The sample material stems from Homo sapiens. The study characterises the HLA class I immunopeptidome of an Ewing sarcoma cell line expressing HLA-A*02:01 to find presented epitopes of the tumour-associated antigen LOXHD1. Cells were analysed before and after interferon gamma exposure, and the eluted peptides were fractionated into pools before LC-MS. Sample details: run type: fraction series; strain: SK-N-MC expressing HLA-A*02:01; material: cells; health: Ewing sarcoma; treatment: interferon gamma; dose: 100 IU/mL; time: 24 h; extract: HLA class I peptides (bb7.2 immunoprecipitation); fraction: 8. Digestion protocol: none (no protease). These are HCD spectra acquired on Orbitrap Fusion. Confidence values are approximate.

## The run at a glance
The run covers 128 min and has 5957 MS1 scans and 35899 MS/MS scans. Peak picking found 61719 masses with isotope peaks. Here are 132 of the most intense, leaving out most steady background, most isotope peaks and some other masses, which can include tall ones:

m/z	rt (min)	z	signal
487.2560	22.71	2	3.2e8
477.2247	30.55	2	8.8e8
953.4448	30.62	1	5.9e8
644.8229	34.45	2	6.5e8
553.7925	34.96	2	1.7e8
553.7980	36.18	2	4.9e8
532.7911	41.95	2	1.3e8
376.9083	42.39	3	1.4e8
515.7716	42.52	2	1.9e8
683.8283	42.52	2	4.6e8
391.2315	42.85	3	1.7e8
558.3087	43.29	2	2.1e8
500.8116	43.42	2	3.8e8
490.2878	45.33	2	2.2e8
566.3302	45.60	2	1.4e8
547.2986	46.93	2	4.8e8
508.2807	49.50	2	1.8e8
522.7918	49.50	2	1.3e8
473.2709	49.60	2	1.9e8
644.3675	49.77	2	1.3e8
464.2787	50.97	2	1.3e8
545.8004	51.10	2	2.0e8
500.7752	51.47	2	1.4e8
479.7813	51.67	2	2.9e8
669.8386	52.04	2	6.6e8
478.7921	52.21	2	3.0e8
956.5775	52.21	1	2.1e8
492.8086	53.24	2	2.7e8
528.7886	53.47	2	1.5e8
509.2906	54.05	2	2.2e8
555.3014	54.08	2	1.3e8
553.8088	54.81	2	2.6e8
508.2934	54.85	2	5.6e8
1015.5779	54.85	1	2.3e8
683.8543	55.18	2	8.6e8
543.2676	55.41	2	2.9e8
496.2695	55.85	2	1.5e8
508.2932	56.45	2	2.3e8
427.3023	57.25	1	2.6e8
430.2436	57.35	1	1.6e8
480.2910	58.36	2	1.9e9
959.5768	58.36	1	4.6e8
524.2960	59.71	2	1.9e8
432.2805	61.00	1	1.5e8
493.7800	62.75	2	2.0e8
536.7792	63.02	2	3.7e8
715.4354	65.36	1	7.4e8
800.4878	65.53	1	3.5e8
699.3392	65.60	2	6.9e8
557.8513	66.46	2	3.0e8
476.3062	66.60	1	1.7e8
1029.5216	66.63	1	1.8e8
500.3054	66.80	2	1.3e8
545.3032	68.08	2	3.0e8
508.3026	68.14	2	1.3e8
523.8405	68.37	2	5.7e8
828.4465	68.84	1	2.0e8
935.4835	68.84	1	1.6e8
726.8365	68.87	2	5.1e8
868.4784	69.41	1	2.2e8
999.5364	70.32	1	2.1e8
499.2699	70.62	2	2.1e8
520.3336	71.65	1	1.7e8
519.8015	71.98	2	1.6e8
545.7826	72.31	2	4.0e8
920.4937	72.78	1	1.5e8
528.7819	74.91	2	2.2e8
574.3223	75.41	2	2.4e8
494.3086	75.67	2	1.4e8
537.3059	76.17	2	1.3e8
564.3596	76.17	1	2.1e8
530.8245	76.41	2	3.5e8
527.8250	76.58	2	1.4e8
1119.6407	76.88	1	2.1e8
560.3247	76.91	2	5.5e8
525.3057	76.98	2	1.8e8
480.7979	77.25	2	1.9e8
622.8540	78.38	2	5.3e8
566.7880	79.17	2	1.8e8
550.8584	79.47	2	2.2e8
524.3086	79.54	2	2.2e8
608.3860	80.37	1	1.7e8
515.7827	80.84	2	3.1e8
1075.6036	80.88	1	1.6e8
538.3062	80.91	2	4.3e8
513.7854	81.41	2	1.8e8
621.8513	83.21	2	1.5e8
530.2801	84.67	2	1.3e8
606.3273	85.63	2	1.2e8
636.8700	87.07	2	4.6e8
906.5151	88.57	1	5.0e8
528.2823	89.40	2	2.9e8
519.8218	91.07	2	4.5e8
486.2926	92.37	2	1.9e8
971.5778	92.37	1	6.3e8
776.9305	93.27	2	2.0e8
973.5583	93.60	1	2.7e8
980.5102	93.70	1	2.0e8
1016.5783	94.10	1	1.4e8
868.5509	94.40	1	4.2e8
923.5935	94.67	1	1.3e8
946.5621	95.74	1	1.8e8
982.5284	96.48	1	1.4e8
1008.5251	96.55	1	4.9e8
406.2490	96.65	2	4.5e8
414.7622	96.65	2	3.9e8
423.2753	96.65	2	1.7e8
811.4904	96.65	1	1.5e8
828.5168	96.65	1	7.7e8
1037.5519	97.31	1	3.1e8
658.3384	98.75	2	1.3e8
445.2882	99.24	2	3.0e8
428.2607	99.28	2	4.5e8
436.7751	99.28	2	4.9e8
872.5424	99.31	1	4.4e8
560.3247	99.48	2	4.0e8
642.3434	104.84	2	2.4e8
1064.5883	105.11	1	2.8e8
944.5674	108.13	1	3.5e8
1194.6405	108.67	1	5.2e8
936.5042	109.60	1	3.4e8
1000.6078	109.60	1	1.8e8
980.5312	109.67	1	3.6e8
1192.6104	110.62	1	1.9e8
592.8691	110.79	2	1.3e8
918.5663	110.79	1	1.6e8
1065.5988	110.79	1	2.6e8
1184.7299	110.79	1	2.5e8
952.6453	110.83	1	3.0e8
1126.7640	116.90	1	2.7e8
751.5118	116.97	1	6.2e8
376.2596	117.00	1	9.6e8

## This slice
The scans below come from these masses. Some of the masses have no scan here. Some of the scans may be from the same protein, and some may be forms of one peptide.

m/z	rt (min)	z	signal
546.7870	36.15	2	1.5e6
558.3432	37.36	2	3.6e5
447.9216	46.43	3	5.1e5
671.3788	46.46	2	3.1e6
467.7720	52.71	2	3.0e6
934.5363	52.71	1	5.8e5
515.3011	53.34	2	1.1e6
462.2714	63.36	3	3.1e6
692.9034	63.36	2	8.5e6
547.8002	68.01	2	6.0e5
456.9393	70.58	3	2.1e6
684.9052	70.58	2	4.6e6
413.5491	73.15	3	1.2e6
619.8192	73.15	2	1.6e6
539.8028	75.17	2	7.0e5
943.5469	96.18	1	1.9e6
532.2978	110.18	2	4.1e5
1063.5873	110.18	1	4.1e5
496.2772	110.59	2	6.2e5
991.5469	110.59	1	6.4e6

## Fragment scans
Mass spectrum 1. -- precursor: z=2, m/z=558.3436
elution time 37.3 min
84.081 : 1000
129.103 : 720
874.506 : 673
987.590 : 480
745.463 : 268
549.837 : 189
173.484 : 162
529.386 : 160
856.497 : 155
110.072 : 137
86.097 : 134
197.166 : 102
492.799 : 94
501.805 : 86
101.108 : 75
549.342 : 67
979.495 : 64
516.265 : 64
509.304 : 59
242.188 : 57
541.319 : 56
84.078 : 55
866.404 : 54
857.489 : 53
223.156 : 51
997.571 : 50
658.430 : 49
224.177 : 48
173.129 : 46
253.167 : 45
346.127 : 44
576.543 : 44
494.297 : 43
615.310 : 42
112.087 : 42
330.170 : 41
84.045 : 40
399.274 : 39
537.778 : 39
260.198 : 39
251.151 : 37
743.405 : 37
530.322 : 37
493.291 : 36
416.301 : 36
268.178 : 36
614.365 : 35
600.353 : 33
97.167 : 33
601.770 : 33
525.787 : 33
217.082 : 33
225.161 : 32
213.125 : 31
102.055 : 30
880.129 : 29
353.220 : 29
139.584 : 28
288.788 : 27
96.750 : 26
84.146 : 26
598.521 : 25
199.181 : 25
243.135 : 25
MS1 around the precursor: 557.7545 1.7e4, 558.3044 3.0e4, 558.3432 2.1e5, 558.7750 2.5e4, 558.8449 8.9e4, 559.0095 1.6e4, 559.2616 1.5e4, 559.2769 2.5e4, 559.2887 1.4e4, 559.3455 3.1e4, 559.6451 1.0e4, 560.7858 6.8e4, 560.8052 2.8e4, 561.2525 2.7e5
Plausible peptides:
  KLESELRKL - 99%
Assignments:
immonium E-H2O	84.045
immonium K-NH3	84.081
immonium L/I	86.097
a1	101.108
immonium E	102.055
immonium R-NH3	112.087
int ES	217.082
b2-H2O	224.177
b2-NH3	225.161
b2	242.188
int LE	243.135
y2	260.198
int LES	330.170
int ESE	346.127
b3-H2O	353.220
y3-NH3	399.274
y3	416.301
b8 2+	492.799
y8 2+	494.297
y4	529.386
precursor-H2O 2+	549.342
precursor-NH3 2+	549.837
y5	658.430
y6	745.463
b7	856.497
y7	874.506
y8	987.590

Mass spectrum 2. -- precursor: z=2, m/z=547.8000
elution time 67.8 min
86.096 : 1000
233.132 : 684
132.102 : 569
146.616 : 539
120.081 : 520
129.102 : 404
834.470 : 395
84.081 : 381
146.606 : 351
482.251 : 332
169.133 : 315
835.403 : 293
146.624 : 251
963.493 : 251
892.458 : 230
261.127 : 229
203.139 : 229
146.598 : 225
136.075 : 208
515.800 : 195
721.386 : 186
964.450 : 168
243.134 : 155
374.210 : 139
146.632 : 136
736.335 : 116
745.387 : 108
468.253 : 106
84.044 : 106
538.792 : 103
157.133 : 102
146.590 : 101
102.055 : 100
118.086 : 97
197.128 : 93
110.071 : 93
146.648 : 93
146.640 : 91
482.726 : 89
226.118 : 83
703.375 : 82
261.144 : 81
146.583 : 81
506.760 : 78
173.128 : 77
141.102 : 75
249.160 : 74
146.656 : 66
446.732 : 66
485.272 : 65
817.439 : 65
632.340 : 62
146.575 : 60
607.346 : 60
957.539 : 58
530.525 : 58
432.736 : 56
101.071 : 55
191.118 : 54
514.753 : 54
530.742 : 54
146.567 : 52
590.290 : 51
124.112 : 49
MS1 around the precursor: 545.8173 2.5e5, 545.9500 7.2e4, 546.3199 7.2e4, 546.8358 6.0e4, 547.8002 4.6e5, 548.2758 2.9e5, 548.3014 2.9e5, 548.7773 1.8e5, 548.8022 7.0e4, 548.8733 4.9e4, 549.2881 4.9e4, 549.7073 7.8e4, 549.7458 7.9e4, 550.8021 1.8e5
Plausible peptides:
  M[Oxidation]ILNKEFAL - 99%
Assignments:
immonium E-H2O	84.044
immonium K-NH3	84.081
immonium L/I	86.096
immonium E	102.055
immonium F	120.081
y1	132.102
b2-CH4SO	197.128
y2	203.139
a2	233.132
b2	261.127
b3	374.210
b7 2+	446.732
b8 2+	482.251
int LNKE	485.272
precursor-CH4SO 2+	515.800
precursor-H2O 2+	538.792
y5	607.346
y6-H2O	703.375
y6	721.386
b6	745.387
y7-NH3	817.439
y7	834.470
b7	892.458
b8	963.493

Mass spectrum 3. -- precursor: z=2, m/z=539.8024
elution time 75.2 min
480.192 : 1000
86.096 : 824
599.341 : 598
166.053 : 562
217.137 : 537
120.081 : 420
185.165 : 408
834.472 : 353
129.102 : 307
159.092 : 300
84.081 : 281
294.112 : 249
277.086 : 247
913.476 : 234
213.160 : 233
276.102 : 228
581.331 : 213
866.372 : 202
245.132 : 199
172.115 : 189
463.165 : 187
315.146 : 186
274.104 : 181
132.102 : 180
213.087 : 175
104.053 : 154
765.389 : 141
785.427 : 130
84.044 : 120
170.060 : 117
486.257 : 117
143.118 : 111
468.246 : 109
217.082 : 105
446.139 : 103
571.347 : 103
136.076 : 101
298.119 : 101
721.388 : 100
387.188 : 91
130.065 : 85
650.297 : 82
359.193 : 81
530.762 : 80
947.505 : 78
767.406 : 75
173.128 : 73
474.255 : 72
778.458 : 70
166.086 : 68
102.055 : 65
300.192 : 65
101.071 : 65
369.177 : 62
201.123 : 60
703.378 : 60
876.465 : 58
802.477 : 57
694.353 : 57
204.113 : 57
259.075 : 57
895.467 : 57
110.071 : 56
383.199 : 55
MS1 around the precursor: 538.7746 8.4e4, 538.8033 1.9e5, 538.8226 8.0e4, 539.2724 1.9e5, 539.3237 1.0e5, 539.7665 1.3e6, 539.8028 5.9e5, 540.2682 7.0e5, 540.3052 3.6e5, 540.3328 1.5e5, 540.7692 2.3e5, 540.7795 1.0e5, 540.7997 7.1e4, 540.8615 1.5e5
Against scan 2, the neutral mass is about 16.00 Da lighter. Recurring here: scan 2's y1, y6 and y7. Shifted by that mass, divided by the ion's charge: that scan's b2 to 245.132, b7 to 876.465, b8 to 947.505, b8 2+ to 474.255.
Plausible peptides:
  MILNKEFAL - 95%
Assignments:
immonium E-H2O	84.044
immonium K-NH3	84.081
immonium L/I	86.096
immonium E	102.055
immonium M	104.053
immonium F	120.081
y1	132.102
a2	217.137
b2	245.132
b8 2+	474.255
y6-H2O	703.378
y6	721.388
y7	834.472
b7	876.465
b8	947.505

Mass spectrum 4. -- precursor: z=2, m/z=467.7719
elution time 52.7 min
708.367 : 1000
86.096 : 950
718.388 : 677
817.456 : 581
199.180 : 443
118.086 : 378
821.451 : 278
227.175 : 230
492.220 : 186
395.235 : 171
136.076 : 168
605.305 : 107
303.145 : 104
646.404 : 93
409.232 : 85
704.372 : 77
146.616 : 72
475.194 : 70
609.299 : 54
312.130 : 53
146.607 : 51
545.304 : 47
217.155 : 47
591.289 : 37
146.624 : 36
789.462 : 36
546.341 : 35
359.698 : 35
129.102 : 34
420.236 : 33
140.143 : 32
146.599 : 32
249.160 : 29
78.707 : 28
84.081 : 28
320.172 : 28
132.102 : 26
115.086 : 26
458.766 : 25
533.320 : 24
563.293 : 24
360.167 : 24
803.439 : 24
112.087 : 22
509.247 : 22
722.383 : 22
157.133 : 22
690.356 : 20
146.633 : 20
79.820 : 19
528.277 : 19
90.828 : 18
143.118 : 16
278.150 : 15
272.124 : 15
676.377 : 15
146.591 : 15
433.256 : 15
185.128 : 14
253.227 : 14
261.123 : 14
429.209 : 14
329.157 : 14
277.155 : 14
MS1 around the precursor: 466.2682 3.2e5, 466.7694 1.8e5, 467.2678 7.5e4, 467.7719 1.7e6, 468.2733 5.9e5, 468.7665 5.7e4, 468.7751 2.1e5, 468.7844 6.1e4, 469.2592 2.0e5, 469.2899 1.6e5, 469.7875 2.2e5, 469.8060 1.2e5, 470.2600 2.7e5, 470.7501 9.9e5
Plausible peptides:
  LLYRGDVV - 99%
Assignments:
immonium L/I	86.096
immonium R-NH3	112.087
y1	118.086
immonium Y	136.076
a2	199.180
y2	217.155
b2	227.175
int LY-CO	249.160
int GDV	272.124
int LY	277.155
int YR	320.172
int RGD	329.157
b6 2+	359.698
b7 2+	409.232
int LYR	433.256
precursor-H2O 2+	458.766
int YRGD	492.220
y5-NH3	528.277
y5	545.304
b4	546.341
y6-H2O	690.356
y6	708.367
b6	718.388
a7	789.462
y7-H2O	803.439
b7	817.456
y7	821.451

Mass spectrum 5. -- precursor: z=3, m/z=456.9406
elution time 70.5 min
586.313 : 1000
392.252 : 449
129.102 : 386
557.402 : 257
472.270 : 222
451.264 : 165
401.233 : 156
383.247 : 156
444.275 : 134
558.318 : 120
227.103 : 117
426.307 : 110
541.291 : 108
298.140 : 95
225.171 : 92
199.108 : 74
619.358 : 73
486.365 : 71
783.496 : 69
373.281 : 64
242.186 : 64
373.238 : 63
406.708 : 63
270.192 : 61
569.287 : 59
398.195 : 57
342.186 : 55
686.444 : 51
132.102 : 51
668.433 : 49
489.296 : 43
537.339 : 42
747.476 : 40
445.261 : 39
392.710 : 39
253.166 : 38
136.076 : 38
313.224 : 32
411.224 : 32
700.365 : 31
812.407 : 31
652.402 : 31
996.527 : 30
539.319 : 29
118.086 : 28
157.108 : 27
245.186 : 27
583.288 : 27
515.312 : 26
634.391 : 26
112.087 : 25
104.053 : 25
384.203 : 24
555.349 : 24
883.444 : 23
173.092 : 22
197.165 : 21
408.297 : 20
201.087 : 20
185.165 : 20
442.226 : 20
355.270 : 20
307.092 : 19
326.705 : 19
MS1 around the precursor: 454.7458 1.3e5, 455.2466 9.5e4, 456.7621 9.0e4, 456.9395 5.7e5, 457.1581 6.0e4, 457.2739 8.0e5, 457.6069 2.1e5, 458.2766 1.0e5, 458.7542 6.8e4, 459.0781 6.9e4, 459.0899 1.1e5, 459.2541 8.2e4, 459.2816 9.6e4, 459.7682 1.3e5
Plausible peptides:
  RLMANPEALKIL - 99%
Assignments:
immonium M	104.053
immonium R-NH3	112.087
y1	132.102
int EA-CO	173.092
int PE-CO	199.108
int EA	201.087
int PE	227.103
int LK	242.186
y2	245.186
b2-NH3	253.166
b2	270.192
int PEA	298.140
int ALK	313.224
b6 2+	342.186
y3-H2O	355.270
a3	373.238
y3	373.281
y7-H2O 2+	383.247
b3-NH3	384.203
y7 2+	392.252
b7-NH3 2+	398.195
b3	401.233
b7 2+	406.708
int PEAL	411.224
int ALKI	426.307
b8 2+	442.226
a4	444.275
precursor-NH3 3+	451.264
b4	472.270
y4	486.365
int PEALK	539.319
y5	557.402
a5	558.318
b5-NH3	569.287
b5	586.313
b11 2+	619.358
int PEALKI	652.402
y6-H2O	668.433
y6	686.444
y7	783.496
b7	812.407
b8	883.444
b9	996.527

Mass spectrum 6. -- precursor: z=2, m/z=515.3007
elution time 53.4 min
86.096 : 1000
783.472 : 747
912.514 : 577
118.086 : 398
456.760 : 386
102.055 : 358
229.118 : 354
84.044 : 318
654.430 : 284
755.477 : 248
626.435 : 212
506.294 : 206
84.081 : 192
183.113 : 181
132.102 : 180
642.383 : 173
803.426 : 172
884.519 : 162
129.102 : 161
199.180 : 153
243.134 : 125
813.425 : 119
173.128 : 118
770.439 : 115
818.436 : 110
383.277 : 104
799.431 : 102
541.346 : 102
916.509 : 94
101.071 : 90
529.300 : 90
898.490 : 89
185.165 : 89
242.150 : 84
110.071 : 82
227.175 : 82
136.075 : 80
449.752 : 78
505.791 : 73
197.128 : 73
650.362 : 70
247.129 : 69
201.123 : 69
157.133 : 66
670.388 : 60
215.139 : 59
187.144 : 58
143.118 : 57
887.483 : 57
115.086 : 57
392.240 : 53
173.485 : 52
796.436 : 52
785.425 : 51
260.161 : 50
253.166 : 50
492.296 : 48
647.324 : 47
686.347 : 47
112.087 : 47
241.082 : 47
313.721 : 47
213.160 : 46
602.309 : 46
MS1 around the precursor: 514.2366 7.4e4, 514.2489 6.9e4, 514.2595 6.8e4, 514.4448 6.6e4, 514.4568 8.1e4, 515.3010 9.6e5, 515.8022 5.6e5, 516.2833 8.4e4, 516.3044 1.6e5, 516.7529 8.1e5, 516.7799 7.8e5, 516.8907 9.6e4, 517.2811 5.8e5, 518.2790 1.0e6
Plausible peptides:
  ILRTGLEEV - 98%
Assignments:
immonium E-H2O	84.044
immonium L/I	86.096
immonium E	102.055
immonium R-NH3	112.087
y1	118.086
a2	199.180
int LE-CO	215.139
b2	227.175
y2-H2O	229.118
int LE	243.134
y2	247.129
b3	383.277
b7 2+	392.240
y8-H2O 2+	449.752
b8 2+	456.760
precursor-H2O 2+	506.294
b5	541.346
a6	626.435
y6	647.324
b6	654.430
a7	755.477
b7	783.472
y7	803.426
a8	884.519
b8	912.514
y8	916.509

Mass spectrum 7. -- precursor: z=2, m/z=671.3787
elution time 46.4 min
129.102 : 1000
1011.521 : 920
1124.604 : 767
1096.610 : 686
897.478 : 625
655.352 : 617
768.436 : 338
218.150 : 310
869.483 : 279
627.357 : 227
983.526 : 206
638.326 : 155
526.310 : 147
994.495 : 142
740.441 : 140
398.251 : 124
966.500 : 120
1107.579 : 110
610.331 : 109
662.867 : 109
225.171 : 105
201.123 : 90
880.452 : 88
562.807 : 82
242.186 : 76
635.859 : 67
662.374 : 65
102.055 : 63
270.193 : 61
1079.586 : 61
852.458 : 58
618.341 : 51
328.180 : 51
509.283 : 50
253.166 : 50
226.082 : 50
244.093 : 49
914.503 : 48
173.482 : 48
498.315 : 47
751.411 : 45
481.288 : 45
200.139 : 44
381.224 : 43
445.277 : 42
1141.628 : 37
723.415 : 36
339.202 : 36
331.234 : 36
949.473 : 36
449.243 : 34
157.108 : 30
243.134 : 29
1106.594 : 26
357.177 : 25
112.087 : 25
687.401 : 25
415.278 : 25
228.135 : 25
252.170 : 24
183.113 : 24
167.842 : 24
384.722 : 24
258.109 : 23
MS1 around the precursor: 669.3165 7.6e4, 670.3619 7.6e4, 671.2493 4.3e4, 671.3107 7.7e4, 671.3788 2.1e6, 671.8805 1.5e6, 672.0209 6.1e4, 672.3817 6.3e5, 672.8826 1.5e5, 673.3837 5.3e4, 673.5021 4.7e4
Plausible peptides:
  RLQQEIENLKA - 99%
Assignments:
immonium E	102.055
immonium R-NH3	112.087
y2-H2O	200.139
y2-NH3	201.123
y2	218.150
int EN-H2O	226.082
int NL	228.135
int LK	242.186
int EI	243.134
int EN	244.093
b2-NH3	253.166
int QE	258.109
b2	270.193
b5 2+	328.180
y3	331.234
int IEN	357.177
b3-NH3	381.224
b6 2+	384.722
b3	398.251
y4	445.277
b7 2+	449.243
a4	498.315
b4-NH3	509.283
b4	526.310
b9 2+	562.807
b10-NH3 2+	618.341
a5	627.357
b5-NH3	638.326
b5	655.352
precursor-H2O 2+	662.374
precursor-NH3 2+	662.867
y6	687.401
a6	740.441
b6-NH3	751.411
b6	768.436
a7	869.483
b7-NH3	880.452
b7	897.478
a8	983.526
b8-NH3	994.495
b8	1011.521
a9	1096.610
b9-H2O	1106.594
b9-NH3	1107.579
b9	1124.604

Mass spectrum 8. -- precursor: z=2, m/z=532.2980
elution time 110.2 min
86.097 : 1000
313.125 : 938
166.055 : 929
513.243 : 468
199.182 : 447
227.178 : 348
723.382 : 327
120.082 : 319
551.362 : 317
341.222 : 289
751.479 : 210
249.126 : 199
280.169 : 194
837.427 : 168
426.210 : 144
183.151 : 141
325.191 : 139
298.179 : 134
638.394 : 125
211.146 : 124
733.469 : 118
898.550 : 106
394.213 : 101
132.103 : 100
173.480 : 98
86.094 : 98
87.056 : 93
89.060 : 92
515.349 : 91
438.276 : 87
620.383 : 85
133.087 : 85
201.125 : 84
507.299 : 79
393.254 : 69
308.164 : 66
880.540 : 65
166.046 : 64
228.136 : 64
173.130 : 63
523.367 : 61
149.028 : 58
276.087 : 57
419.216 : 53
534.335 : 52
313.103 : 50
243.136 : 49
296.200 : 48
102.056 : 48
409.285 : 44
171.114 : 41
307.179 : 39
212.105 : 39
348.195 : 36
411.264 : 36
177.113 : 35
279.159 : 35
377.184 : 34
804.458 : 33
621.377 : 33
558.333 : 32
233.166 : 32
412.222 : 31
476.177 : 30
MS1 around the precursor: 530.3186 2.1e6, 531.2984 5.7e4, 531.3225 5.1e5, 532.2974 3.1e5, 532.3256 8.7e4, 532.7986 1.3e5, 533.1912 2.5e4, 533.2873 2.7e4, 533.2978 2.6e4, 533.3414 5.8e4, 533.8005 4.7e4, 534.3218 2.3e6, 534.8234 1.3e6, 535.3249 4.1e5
Plausible peptides:
  LLNPISIFM[Oxidation] - 99%
Assignments:
immonium L/I	86.097
immonium N	87.056
y1-CH4SO	102.056
immonium F	120.082
y1	166.055
int IS-CO	173.130
int PI-CO	183.151
a2	199.182
int IS	201.125
int PI	211.146
int NP	212.105
b2	227.178
int LN	228.136
y2-CH4SO	249.126
int PIS-H2O	280.169
int PIS	298.179
y2	313.125
int LNP	325.191
b3	341.222
int SIF	348.195
int PISI	411.264
int NPIS	412.222
y3	426.210
b4	438.276
y4	513.243
a5	523.367
b5-NH3	534.335
b5	551.362
int PISIF	558.333
b6-H2O	620.383
b6	638.394
y6	723.382
b7-H2O	733.469
b7	751.479
y7	837.427
b8-H2O	880.540
b8	898.550

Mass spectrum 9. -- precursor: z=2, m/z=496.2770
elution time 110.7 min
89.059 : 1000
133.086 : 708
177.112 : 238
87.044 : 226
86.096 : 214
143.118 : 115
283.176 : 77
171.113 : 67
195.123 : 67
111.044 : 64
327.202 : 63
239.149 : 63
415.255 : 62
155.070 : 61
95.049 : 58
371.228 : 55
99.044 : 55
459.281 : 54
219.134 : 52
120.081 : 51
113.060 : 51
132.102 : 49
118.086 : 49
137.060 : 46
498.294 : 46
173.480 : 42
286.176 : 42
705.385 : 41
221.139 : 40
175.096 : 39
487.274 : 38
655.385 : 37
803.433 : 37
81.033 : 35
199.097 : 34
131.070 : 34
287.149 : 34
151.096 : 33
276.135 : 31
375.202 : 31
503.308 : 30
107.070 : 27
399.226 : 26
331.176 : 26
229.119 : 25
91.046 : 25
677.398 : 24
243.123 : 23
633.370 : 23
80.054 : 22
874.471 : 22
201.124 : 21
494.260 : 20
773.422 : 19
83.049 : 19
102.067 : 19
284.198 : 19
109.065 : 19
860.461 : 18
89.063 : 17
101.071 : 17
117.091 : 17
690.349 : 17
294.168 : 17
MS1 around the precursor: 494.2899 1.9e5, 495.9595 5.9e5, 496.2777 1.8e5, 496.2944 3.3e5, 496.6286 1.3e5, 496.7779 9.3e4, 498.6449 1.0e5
Plausible peptides:
  GILDVFQTV - 99%
Assignments:
immonium L/I	86.096
immonium Q	101.071
y1	118.086
immonium F	120.081
a2	143.118
b2	171.113
y2-H2O	201.124
y2	219.134
b3	284.198
a4	371.228
b4	399.226
precursor-H2O 2+	487.274
y4	494.260
b5	498.294
y6-H2O	690.349
b7	773.422
y7-H2O	803.433
b8	874.471

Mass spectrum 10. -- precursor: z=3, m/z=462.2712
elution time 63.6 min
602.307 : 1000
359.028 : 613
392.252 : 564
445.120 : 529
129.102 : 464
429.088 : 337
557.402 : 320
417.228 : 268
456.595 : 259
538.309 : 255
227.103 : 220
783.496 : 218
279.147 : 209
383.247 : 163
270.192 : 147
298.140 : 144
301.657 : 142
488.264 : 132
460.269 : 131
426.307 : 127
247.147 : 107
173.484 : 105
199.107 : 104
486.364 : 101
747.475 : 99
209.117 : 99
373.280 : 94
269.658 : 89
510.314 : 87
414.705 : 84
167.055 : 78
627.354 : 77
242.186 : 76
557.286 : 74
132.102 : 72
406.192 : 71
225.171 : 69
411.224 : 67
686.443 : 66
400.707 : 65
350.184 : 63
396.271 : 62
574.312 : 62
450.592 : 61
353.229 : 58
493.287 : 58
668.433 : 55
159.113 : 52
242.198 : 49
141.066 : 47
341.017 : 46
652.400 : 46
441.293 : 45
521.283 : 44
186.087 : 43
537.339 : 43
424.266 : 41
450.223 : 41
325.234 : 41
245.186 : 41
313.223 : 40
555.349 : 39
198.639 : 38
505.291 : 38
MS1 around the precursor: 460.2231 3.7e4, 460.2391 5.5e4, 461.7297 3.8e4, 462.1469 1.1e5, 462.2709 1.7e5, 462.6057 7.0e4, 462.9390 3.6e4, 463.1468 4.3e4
Relative to scan 5, this peptide measures about 15.99 Da heavier. Recurring here: that scan's y1, y2, y3, y4, y5, y6, y7 and y7 2+. Shifted by that mass, divided by the ion's charge: that scan's b3 to 417.228, b4 to 488.264, b5 to 602.307, b6 2+ to 350.184, b7 2+ to 414.705.
Plausible peptides:
  RLM[Oxidation]ANPEALKIL - 99%
Assignments:
y1	132.102
int AN	186.087
int PE-CO	199.107
b3 2+	209.117
int PE	227.103
int LK	242.186
a2	242.198
y2	245.186
b2	270.192
int PEA	298.140
b5 2+	301.657
int ALK	313.223
b6 2+	350.184
b3-CH4SO	353.229
y3	373.280
y7-H2O 2+	383.247
y7 2+	392.252
b7-NH3 2+	406.192
int PEAL	411.224
b7 2+	414.705
b3	417.228
b4-CH4SO	424.266
int ALKI	426.307
b8 2+	450.223
precursor-NH3 3+	456.595
a4	460.269
y4	486.364
b4	488.264
b5-CH4SO	538.309
y5	557.402
a5	574.312
b5	602.307
b11 2+	627.354
int PEALKI	652.400
y6-H2O	668.433
y6	686.443
y7	783.496

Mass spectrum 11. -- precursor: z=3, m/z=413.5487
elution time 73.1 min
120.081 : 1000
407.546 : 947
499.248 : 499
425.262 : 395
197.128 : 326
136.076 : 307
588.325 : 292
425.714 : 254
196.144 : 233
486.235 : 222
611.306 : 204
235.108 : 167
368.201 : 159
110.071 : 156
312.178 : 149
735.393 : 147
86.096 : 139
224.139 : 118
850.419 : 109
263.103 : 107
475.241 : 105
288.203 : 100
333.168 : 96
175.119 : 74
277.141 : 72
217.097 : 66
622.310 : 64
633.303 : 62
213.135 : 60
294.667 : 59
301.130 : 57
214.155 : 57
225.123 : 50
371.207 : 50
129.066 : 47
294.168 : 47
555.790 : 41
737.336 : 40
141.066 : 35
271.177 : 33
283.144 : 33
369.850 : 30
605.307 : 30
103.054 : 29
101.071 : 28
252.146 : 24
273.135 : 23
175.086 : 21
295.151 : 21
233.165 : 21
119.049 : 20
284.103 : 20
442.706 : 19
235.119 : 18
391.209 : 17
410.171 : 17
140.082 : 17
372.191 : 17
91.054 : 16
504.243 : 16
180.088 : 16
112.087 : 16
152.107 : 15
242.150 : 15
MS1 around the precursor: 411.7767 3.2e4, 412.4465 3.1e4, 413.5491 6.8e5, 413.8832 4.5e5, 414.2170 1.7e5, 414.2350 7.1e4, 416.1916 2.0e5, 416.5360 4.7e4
Plausible peptides:
  QLFDFYHRI - 99%
Assignments:
immonium L/I	86.096
a1	101.071
immonium H	110.071
immonium R-NH3	112.087
immonium F	120.081
immonium Y	136.076
y3 2+	213.135
a2	214.155
b2-H2O	224.139
b2-NH3	225.123
int FD-CO	235.108
b2	242.150
int FD	263.103
y2-NH3	271.177
int YH-CO	273.135
y2	288.203
int HR	294.168
y4 2+	294.667
int YH	301.130
y7 3+	333.168
y5 2+	368.201
b3-H2O	371.207
b3-NH3	372.191
precursor-H2O 3+	407.546
int FDF	410.171
y3	425.262
y6 2+	425.714
b4-H2O	486.235
y7 2+	499.248
b4	504.243
y8 2+	555.790
y4	588.325
b5-H2O	633.303
y5	735.393
y6	850.419

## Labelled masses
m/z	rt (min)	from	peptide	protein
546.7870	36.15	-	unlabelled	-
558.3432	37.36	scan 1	KLESELRKL	PRIM2
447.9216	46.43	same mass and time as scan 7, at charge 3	RLQQEIENLKA	CCDC93
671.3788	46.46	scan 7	RLQQEIENLKA	CCDC93
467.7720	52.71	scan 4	LLYRGDVV	TUBA1B (or a close relative)
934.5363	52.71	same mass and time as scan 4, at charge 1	LLYRGDVV	TUBA1B (or a close relative)
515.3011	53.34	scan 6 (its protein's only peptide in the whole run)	ILRTGLEEV	PIK3C2B (rests on one peptide)
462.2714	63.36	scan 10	RLM[Oxidation]ANPEALKIL	GBP1
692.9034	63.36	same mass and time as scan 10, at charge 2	RLM[Oxidation]ANPEALKIL	GBP1
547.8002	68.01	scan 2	M[Oxidation]ILNKEFAL	NDST4
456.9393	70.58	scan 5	RLMANPEALKIL	GBP1
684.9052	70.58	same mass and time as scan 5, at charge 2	RLMANPEALKIL	GBP1
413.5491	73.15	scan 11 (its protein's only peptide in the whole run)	QLFDFYHRI	LGALSL (rests on one peptide)
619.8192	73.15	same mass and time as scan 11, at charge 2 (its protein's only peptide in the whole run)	QLFDFYHRI	LGALSL (rests on one peptide)
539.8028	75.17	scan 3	MILNKEFAL	NDST4
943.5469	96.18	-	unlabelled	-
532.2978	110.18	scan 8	LLNPISIFM[Oxidation]	NDST4 (or a close relative)
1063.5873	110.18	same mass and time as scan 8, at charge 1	LLNPISIFM[Oxidation]	NDST4 (or a close relative)
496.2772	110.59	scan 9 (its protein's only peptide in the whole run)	GILDVFQTV	PTPRA (rests on one peptide)
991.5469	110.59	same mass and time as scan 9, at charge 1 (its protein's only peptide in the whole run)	GILDVFQTV	PTPRA (rests on one peptide)

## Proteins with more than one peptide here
- Scans 2, 3 and 8: 2 peptides of Bifunctional heparan sulfate N-deacetylase/N-sulfotransferase 4 (NDST4, Q9H3R1). These scans cover residues 399-407 and 509-517 of its 872 residues. 1 of the peptides could also come from a close relative.